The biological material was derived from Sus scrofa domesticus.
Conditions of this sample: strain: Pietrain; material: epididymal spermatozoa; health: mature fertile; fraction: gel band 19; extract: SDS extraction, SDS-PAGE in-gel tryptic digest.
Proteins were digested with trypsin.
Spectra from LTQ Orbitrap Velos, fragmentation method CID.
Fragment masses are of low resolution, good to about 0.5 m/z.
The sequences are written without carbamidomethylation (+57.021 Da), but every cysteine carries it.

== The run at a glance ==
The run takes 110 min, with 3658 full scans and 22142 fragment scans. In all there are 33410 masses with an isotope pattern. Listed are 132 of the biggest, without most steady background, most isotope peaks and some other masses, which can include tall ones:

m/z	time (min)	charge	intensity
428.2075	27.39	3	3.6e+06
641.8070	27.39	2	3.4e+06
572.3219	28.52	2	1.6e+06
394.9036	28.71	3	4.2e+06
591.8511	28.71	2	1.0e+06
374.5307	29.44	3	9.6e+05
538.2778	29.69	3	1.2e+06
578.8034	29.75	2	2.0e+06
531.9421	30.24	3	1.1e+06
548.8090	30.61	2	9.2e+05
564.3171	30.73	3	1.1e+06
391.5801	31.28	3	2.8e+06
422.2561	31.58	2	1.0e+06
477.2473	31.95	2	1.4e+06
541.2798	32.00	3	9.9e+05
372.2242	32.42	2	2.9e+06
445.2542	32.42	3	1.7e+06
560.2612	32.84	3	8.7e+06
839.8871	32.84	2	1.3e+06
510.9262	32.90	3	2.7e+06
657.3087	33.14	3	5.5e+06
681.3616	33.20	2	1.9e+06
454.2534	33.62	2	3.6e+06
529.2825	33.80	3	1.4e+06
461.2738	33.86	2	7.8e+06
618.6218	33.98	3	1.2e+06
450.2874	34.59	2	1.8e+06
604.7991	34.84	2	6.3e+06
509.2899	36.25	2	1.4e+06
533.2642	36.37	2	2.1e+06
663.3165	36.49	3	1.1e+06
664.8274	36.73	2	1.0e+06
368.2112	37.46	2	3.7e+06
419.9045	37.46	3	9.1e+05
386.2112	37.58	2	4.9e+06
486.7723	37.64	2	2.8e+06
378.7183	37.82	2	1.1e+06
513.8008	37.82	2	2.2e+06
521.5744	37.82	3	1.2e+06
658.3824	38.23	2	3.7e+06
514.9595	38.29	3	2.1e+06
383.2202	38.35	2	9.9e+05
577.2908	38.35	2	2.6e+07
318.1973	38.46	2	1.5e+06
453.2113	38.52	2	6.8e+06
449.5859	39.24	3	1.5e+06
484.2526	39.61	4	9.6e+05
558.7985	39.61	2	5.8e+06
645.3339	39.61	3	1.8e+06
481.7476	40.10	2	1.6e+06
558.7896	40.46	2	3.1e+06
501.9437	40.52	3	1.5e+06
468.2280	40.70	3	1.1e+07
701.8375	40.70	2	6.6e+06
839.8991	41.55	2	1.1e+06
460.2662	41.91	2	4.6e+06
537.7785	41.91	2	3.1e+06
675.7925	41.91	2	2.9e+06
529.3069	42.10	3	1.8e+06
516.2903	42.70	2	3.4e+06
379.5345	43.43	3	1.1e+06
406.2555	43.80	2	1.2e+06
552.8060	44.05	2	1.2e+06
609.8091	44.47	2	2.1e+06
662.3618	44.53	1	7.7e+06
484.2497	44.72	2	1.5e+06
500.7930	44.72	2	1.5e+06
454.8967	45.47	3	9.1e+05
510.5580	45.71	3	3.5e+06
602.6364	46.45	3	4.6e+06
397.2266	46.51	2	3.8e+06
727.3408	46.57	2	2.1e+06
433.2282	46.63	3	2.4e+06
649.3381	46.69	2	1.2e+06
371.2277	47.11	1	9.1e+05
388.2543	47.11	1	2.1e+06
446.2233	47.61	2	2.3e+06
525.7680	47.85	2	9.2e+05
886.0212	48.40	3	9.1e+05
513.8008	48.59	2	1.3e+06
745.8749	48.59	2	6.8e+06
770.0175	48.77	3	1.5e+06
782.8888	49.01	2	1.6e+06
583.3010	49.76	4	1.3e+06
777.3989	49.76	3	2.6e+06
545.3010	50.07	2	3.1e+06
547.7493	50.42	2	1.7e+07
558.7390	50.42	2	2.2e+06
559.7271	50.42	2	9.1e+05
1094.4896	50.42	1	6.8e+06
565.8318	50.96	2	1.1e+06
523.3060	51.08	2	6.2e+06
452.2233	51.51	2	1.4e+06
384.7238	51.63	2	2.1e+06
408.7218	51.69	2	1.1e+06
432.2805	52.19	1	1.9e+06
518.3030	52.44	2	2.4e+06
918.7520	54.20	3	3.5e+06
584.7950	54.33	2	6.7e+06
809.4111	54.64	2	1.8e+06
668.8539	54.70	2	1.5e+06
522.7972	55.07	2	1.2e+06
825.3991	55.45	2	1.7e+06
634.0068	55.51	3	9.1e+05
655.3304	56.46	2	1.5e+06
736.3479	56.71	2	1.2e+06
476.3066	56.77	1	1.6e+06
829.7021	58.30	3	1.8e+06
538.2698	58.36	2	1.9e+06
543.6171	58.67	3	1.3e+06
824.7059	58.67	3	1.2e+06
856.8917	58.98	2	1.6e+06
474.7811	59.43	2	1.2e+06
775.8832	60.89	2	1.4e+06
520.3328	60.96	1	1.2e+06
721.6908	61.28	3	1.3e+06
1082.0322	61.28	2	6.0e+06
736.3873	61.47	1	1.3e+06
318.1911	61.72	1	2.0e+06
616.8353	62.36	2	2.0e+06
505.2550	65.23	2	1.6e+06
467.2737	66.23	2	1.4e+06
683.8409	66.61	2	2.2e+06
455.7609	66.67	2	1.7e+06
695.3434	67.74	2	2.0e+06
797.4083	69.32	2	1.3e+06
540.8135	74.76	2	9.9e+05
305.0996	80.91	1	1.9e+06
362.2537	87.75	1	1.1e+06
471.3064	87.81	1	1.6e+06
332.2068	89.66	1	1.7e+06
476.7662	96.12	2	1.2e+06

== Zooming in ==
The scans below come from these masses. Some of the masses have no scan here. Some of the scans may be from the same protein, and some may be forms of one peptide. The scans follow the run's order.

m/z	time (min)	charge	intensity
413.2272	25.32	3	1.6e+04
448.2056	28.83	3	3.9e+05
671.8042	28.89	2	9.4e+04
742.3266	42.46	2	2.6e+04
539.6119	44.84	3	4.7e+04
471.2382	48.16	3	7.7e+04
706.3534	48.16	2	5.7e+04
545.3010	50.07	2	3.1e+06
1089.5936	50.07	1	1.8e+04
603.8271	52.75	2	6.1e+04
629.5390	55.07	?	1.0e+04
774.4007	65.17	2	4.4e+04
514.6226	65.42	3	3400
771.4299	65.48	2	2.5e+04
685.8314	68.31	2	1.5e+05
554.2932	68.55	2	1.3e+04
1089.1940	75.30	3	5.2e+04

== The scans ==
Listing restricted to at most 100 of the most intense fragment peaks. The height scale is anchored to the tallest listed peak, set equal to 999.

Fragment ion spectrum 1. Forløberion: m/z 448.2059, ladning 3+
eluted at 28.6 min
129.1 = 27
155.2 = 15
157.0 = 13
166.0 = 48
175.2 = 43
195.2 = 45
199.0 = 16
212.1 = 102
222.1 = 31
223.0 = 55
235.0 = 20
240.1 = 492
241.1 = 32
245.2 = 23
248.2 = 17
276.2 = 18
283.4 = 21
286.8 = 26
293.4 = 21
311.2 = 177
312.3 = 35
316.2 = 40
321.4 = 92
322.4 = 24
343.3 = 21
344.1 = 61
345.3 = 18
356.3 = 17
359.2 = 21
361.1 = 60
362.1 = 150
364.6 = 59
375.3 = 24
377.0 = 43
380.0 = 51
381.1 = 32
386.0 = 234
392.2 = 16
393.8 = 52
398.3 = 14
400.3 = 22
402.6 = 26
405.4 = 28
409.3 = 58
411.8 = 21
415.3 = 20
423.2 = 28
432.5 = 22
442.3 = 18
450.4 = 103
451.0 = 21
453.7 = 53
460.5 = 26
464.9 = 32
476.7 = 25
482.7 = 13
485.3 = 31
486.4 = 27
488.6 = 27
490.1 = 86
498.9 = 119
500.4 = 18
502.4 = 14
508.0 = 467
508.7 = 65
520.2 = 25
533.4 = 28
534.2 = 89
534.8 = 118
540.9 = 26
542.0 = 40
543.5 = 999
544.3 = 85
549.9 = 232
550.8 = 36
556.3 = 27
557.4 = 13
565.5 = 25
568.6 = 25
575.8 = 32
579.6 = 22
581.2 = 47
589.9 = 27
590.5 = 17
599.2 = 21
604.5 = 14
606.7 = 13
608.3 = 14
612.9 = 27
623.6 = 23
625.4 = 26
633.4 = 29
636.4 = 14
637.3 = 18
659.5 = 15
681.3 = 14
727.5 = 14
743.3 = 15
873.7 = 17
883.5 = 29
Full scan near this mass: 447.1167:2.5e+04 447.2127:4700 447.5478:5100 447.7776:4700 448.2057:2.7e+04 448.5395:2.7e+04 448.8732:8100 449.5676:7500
Interpreted peaks: y8++ 543.5; b2-H2O 240.1; y7++ 508.0; y5++ 386.0; b3-H2O 311.2; y7-H2O++ 498.9; y6++ 450.4; y4++ 321.4; y8-H2O++ 534.2; y1 175.2; y3 485.3
Ranked matches:
- EQADEERYFR [firm, 99%]
Source protein: ATPase inhibitor, mitochondrial (ATP5IF1, Q29307)

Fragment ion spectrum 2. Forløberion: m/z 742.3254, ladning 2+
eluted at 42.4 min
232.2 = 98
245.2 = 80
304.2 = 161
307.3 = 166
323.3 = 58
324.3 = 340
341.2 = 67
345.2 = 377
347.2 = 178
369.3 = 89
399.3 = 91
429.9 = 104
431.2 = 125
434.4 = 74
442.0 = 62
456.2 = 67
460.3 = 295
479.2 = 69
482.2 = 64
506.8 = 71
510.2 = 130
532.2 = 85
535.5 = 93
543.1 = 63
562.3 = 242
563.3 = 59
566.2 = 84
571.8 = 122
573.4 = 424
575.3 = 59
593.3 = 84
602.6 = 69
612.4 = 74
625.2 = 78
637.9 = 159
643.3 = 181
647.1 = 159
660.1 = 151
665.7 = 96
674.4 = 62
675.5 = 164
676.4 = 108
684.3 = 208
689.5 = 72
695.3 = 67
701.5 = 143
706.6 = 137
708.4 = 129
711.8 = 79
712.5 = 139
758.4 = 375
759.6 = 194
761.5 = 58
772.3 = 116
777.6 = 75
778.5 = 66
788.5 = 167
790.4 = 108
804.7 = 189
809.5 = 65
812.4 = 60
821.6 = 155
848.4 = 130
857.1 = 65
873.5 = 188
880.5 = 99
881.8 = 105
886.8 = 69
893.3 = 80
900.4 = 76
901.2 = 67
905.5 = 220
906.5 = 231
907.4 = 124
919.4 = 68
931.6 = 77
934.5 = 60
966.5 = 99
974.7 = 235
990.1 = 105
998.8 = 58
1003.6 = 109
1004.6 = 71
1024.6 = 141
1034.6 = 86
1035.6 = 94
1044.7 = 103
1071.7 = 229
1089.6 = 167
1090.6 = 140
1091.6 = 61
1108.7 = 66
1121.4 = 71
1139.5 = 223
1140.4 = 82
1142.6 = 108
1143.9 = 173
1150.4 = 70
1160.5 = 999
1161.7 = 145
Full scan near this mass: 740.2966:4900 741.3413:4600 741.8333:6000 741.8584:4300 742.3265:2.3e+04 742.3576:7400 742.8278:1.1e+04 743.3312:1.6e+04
Interpreted peaks: y11 1160.5; y5 573.4; y3 345.2; y7 758.4; b2 324.3; y4 460.3; y9 974.7; b10 1139.5; y8 873.5; y10 1089.6; y11 isotope 1161.7; y6 701.5; b9 1024.6; y10 isotope 1090.6; b4 510.2; b6-H2O 708.4; y11-H2O 1142.6; y2 232.2; b5-H2O 593.3; b10 isotope 1140.4; b8-H2O 893.3; b10-H2O 1121.4; a4 482.2
Ranked matches:
- YCADTDGQLDLGR [firm, 99%]
Source protein: ACOT2 thioesterase (A0A8D0Z4Y6)

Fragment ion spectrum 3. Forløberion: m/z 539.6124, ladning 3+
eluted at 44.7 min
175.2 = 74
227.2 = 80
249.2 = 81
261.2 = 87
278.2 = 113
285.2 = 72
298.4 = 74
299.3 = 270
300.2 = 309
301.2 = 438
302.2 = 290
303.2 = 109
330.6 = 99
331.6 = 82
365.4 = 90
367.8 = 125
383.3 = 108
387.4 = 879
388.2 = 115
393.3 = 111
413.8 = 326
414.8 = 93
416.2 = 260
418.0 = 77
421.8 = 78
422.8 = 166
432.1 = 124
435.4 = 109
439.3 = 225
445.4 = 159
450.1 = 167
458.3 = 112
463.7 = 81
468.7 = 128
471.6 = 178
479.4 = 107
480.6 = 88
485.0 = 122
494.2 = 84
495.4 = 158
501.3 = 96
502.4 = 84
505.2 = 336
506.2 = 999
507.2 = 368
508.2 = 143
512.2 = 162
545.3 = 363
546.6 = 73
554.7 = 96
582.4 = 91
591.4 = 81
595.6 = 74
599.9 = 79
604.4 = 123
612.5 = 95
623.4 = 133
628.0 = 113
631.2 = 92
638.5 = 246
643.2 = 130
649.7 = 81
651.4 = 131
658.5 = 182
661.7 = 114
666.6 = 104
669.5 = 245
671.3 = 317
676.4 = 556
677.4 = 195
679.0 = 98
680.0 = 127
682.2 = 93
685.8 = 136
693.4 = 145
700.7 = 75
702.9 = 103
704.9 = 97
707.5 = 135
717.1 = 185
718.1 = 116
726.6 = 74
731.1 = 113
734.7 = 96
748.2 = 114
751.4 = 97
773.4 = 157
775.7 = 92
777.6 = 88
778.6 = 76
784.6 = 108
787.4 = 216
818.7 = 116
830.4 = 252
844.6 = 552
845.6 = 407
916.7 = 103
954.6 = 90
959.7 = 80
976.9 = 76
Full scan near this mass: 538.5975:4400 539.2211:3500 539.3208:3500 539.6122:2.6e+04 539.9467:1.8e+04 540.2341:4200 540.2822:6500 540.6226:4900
Interpreted peaks: y7++ 387.4; y6 676.4; b7 844.6; b4 545.3; y8 830.4; b6 787.4; y6 isotope 677.4; b5 658.5; y4 450.1; b7++ 422.8; y7 773.4; b12++ 693.4; b3 or y4-H2O 432.1; y13++ 731.1; y1 175.2
Ranked matches:
- RFQLLEGPPEAM[+15.9949]GR [firm, 98%]
Source protein: Rab GDP dissociation inhibitor (GDI1, A0A287BJD1)

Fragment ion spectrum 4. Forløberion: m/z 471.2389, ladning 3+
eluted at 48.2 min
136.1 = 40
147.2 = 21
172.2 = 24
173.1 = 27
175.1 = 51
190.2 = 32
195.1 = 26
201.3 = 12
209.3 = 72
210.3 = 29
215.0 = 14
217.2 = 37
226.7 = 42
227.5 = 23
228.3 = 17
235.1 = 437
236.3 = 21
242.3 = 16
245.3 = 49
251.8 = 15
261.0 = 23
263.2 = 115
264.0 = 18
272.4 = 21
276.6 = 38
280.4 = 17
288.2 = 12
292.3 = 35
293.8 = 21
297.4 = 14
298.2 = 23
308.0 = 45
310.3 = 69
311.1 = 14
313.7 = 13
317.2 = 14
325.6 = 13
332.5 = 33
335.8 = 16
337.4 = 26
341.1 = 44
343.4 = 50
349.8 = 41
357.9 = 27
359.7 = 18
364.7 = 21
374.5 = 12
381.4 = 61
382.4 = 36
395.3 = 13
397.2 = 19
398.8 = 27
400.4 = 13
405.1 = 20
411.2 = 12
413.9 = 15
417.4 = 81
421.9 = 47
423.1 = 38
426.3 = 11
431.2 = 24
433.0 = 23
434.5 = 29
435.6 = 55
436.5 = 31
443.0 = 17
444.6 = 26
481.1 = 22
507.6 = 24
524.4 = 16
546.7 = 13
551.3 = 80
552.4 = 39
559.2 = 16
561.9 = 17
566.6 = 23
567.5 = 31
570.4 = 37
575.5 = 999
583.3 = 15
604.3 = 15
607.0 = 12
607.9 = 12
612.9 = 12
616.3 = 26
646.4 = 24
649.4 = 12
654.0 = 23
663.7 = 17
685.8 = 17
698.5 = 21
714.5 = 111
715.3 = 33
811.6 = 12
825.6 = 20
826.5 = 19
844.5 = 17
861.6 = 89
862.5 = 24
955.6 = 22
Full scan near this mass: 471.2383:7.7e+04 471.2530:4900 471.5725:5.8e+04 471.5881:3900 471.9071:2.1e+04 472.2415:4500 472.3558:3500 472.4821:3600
Interpreted peaks: y10++ 575.5; a2 235.1; b2 263.2; y6 714.5; b7 861.6; y5 551.3; y2 310.3; y3 381.4; y7++ 421.9; imm(Y) 136.1; b5 570.4; y6++ 357.9; b7 isotope 862.5; y8 955.6; y1 147.2; b6 698.5
Ranked matches:
- DFGHIQYVAAYK [firm, 99%]
Source protein: Lactadherin (MFGE8, P79385)

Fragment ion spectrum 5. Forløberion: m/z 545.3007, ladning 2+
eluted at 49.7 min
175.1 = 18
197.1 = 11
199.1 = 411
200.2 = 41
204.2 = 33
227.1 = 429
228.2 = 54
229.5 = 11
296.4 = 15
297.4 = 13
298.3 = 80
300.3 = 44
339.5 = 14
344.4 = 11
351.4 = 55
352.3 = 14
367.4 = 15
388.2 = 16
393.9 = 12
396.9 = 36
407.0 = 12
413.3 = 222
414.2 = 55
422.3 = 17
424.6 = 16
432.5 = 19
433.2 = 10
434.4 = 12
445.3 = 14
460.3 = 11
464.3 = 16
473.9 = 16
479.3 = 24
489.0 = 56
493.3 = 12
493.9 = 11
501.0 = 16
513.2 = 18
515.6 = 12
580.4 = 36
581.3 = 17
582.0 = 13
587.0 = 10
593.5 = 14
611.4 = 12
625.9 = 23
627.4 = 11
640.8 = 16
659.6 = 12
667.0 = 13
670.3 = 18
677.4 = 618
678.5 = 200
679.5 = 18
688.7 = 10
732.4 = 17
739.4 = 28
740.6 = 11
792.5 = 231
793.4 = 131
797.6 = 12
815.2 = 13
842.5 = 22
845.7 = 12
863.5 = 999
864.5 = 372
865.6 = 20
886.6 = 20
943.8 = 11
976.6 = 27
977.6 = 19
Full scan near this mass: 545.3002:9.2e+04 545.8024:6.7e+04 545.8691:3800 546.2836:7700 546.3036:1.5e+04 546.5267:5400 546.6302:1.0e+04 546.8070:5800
Interpreted peaks: y9 863.5; y7 677.4; b2 227.1; a2 199.1; y9 isotope 864.5; y8 792.5; b4 413.3; y7 isotope 678.5; y8 isotope 793.4; b3 298.3; y10++ 489.0; y3 351.4; b4 isotope 414.2; y6 580.4; y8++ 396.9; y2 204.2; b8 739.4; y10 976.6; y5 479.3; b9 886.6; y10 isotope 977.6; y6 isotope 581.3; y3 isotope 352.3; b8 isotope 740.6
Ranked matches:
- LLADPTGAFGK [firm, 99%]
Source protein: Peroxiredoxin-5 (PRDX5, A0A8D1M4N8)

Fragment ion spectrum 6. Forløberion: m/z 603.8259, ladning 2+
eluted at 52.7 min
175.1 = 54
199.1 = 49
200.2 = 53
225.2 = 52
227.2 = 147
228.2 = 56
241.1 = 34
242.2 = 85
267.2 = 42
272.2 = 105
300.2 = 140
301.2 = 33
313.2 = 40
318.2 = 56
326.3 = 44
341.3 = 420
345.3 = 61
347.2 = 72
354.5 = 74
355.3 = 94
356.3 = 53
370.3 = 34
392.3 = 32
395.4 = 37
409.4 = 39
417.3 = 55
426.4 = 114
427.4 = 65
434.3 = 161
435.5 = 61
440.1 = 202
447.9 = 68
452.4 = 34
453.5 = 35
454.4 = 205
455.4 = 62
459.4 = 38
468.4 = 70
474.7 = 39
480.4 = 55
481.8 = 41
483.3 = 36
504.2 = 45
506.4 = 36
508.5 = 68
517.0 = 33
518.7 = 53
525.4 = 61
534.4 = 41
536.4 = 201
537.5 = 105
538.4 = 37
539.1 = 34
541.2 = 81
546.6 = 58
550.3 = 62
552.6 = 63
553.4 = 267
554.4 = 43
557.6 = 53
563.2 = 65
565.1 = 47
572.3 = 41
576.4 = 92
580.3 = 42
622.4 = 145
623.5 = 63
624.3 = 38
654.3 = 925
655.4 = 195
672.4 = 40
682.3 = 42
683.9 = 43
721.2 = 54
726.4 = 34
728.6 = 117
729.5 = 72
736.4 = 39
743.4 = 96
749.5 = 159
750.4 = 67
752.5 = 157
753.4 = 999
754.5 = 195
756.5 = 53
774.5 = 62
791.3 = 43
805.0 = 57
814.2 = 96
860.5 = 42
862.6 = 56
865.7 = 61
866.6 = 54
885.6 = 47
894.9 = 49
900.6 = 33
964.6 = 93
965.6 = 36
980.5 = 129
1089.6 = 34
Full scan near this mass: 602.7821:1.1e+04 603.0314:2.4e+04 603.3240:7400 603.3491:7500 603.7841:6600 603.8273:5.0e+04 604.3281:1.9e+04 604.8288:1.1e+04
Interpreted peaks: y7 753.4; y6 654.3; b3 341.3; b5 553.4; b4 454.4; b5-NH3 536.4; y7 isotope 754.5; y6 isotope 655.4; y4 434.3; b2 227.2; y9 980.5; a4 426.4; y2-H2O 272.2; y3 347.2; b4 isotope 455.4; a5 525.4; y1 175.1; b7-NH3 756.5; b5 isotope 554.4; b8 860.5; a3 313.2; y7-NH3 736.4
Ranked matches:
- LLNIVGYSGDR [firm, 99%]
Source protein: Tetratricopeptide repeat protein 39B (A0A8D1YEB4)

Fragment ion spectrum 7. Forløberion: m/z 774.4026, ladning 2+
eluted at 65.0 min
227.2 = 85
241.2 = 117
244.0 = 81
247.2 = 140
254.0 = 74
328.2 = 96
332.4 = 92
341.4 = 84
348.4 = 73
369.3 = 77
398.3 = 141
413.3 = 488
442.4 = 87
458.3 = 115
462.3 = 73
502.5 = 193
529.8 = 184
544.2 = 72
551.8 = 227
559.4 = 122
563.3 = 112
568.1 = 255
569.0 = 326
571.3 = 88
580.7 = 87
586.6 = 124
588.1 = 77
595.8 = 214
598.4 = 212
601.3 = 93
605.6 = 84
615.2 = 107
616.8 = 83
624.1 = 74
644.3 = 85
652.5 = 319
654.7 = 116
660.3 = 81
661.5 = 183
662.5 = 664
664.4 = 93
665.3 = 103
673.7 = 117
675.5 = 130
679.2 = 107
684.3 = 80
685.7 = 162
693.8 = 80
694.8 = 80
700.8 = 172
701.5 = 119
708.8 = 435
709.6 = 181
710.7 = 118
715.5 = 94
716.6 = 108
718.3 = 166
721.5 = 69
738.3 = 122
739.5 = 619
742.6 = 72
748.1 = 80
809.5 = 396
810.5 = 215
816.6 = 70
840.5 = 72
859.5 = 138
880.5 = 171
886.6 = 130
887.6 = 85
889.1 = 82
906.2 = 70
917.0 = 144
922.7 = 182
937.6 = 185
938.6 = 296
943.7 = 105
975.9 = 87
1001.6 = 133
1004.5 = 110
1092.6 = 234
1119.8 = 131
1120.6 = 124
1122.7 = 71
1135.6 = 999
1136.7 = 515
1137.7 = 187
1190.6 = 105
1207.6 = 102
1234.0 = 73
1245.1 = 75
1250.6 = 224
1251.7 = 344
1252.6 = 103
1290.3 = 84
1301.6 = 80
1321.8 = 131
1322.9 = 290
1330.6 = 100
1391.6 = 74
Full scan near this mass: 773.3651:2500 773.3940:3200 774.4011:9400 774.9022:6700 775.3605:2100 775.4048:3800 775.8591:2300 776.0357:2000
Against scan 5, this peptide measures about 458.20 Da heavier. Shared peaks include that scan's b2, b4, b8 and b9. Moved by the same mass: that scan's y2 to 662.5 (y6 here), y3 to 809.5 (y7 here), y5 to 937.6 (y9 here), y7 to 1135.6 (y11 here), y8 to 1250.6 (y12 here).
Interpreted peaks: y11 1135.6; y6 662.5; b8 739.5; y11 isotope 1136.7; b4 413.3; b14++ or y14-H2O++ 708.8; y7 809.5; y13-H2O++ 652.5; y12 1250.6; y7 isotope 810.5; y9 937.6; y13++ 661.5; y8 880.5; y2 247.2; y13 1321.8; b9 886.6; b10 943.7; b2 227.2; b9 isotope 887.6; y5 605.6; b13 1301.6; y3 348.4; b8-H2O 721.5
Ranked matches:
- LLADPTGAFGKETDL [firm, 99%]
Source protein: Peroxiredoxin-5 (PRDX5, A0A8D1M4N8)

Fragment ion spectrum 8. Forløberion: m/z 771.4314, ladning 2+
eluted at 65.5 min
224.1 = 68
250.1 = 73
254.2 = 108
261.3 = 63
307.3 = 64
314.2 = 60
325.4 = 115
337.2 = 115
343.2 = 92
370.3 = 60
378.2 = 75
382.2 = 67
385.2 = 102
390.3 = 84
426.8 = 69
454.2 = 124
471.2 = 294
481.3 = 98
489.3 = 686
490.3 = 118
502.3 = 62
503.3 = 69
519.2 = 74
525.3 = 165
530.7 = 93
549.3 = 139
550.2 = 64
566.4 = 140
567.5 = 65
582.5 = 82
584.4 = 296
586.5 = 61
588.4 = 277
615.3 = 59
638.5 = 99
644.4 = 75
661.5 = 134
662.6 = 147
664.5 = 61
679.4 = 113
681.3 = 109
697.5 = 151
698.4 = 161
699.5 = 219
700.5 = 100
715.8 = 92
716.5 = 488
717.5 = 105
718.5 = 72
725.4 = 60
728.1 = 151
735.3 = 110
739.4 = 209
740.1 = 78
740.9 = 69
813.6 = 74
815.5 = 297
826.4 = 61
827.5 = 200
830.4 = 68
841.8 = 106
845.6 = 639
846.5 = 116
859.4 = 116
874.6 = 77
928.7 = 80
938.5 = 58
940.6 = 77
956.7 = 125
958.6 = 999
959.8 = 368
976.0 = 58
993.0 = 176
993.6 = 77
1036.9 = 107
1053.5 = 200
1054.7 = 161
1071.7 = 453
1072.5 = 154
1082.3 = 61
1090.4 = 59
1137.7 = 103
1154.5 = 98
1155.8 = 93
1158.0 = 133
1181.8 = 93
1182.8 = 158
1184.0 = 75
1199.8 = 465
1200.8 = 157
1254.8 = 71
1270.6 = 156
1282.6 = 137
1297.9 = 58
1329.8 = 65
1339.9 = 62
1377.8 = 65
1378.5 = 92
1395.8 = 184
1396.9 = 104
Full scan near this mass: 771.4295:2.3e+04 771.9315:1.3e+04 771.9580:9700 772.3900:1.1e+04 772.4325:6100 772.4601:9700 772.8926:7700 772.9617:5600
Interpreted peaks: y8 958.6; y4 489.3; y7 845.6; y6 716.5; y10 1199.8; y9 1071.7; y8 isotope 959.8; b6 584.4; b5 471.2; y5 588.4; y7-H2O 827.5; b10 1053.5; b13 1395.8; y6-H2O 698.4; y10 isotope 1200.8; y11 1270.6; y9 isotope 1072.5; y13++ 728.1; b7 697.5; b12 1282.6; b5-NH3 454.2; y4 isotope 490.3; y7 isotope 846.5; b7-H2O or y12++ 679.4; b3-H2O 254.2; y6 isotope 717.5; b13 isotope 1396.9; b11-NH3 1137.7; b11 1154.5; b4 343.2; y8-H2O 940.6; a12 1254.8; b13-H2O 1377.8; y12-H2O 1339.9; b8 826.4; y3-H2O 370.3
Ranked matches:
- SPSAQLLEQVTQLK [firm, 99%]
Source protein: Dynactin subunit 1 (DCTN1, A0A287B8J2)

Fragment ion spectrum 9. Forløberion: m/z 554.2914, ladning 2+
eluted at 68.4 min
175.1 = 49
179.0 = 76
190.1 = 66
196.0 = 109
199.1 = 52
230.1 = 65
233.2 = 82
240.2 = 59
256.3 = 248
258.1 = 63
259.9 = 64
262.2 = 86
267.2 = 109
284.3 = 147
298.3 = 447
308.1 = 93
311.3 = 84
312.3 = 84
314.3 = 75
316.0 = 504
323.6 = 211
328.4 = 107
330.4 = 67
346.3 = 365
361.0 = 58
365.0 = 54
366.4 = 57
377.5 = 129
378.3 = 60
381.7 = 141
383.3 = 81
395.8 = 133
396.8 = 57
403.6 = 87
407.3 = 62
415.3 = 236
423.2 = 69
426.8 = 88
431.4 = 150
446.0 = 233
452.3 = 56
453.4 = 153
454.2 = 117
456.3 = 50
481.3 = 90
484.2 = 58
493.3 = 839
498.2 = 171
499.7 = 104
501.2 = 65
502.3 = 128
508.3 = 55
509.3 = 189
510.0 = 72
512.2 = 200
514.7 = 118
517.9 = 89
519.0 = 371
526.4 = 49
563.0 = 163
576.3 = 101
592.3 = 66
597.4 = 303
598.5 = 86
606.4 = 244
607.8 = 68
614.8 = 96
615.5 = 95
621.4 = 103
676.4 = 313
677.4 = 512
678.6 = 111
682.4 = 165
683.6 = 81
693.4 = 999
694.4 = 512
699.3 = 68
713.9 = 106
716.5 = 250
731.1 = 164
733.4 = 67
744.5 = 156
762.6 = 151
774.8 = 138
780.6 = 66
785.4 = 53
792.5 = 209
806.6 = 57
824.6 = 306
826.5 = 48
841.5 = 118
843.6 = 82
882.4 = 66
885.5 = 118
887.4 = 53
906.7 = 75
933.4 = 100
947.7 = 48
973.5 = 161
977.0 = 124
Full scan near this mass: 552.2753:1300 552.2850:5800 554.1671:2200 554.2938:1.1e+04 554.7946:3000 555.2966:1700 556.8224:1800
Interpreted peaks: y6 693.4; y4 493.3; y6 isotope 694.4; b3-H2O 298.3; y3 346.3; y6-NH3 676.4; b6-H2O 597.4; y5 606.4; b4 415.3; y7 792.5; b7-H2O 744.5; y8++ 453.4; b7 762.6; b5 502.3; b9 933.4; b6 615.5; b6-H2O isotope 598.5
Ranked matches:
- DSLVSLFGNR [firm, 99%]
Source protein: Peroxiredoxin-5 (PRDX5, A0A8D1M4N8)

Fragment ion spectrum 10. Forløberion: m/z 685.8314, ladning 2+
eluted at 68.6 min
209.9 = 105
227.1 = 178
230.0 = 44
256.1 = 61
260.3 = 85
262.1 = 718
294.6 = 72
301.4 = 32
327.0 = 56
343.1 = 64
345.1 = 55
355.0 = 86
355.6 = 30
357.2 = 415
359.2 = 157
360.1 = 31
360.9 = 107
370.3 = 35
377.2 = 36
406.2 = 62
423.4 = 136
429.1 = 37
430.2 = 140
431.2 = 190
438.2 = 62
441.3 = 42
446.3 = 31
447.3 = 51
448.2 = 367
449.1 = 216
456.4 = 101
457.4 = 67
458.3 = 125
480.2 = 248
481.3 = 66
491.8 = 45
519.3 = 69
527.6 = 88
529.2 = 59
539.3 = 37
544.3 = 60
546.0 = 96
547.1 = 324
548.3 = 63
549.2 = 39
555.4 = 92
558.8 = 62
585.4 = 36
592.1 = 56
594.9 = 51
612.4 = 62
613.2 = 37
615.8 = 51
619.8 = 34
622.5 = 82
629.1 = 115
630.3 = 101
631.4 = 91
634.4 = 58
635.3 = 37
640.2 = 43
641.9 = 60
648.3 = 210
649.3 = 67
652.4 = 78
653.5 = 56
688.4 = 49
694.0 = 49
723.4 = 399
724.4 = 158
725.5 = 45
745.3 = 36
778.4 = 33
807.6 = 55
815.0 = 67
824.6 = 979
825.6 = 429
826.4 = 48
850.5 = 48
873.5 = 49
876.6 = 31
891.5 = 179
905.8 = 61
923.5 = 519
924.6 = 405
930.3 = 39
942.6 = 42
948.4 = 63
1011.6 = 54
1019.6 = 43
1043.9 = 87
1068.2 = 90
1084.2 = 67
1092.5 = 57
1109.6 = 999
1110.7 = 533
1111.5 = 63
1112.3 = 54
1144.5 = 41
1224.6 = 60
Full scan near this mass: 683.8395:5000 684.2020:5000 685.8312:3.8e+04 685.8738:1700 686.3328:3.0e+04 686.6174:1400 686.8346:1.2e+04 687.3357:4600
Interpreted peaks: y11 1109.6; b9 824.6; y2 or b3 262.1; y11 isotope 1110.7; b10 923.5; b9 isotope 825.6; y4 448.2; y4-NH3 431.2; b4 359.2; b5 430.2; y11++ 555.4; b4 isotope 360.1
Ranked matches:
- SSSPAPAEPVDASR [good, 85%]
Source protein: BAI1 associated protein 3 (BAIAP3, A0A8D1A9J0)

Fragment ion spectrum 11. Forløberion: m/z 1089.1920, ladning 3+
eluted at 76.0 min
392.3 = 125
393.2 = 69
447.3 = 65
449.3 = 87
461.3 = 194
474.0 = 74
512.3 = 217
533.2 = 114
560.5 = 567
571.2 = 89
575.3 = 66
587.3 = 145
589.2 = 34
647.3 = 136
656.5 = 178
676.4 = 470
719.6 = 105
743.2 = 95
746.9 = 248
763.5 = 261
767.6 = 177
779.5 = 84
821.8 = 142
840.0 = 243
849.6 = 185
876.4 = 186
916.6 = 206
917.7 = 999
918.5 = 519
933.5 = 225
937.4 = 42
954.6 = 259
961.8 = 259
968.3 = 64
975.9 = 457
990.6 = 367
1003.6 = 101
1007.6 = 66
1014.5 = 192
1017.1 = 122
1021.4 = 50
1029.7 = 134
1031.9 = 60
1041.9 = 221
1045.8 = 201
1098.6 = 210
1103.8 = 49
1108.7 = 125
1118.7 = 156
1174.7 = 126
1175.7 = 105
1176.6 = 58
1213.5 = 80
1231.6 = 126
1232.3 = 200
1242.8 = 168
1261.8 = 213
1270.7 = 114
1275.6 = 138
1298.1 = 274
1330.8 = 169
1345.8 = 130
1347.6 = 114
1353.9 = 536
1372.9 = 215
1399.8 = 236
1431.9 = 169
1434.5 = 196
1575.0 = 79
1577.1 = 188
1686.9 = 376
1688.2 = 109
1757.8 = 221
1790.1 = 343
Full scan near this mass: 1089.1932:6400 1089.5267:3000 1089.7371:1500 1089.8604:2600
Interpreted peaks: b17++ 917.7; y5 560.5; b24++ 1353.9; y15-NH3 1686.9; b18++ 961.8; b5-NH3 512.3; y8 916.6; y28++ 1577.1; y12 1431.9; y9 1029.7; y21++ 1174.7; y22++ 1231.6; b19-H2O++ 1017.1; b12 1347.6; y4 447.3
Ranked matches:
- LDN[+0.9840]QGKFNAWTAQSNSASEWLQIDLGSQR [speculative, 35%]
- LDNQGKFN[+0.9840]AWTAQSNSASEWLQIDLGSQR [speculative, 25%]
- LDNQ[+0.9840]GKFNAWTAQSNSASEWLQIDLGSQR [speculative, 15%]
The peaks do not settle the modification site.
Source protein: Lactadherin (MFGE8, P79385), if the peptide is right

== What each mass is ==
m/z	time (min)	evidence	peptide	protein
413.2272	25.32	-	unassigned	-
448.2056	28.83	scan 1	EQADEERYFR	ATP5IF1
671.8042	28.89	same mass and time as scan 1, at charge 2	EQADEERYFR	ATP5IF1
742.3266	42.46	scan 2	YCADTDGQLDLGR	ACOT2 thioesterase (A0A8D0Z4Y6)
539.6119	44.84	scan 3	RFQLLEGPPEAM[+15.9949]GR	GDI1
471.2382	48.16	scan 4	DFGHIQYVAAYK	MFGE8
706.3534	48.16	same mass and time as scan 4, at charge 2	DFGHIQYVAAYK	MFGE8
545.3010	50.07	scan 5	LLADPTGAFGK	PRDX5
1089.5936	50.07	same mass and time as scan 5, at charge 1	LLADPTGAFGK	PRDX5
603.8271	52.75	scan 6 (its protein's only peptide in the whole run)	LLNIVGYSGDR	Tetratricopeptide repeat protein 39B (A0A8D1YEB4) (rests on one peptide)
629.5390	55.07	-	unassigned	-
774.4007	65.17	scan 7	LLADPTGAFGKETDL	PRDX5
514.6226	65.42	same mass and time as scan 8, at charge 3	SPSAQLLEQVTQLK	DCTN1
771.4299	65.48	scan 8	SPSAQLLEQVTQLK	DCTN1
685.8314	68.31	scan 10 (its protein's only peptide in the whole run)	SSSPAPAEPVDASR	BAIAP3 (rests on one peptide)
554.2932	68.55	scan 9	DSLVSLFGNR	PRDX5
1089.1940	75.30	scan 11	LDN[+0.9840]QGKFNAWTAQSNSASEWLQIDLGSQR (only a guess)	MFGE8, if the peptide is right

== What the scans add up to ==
- Scans 5, 7 and 9: 3 peptides of Peroxiredoxin-5 (PRDX5, A0A8D1M4N8). These scans cover residues 97-111 and 115-124 of its 162 residues.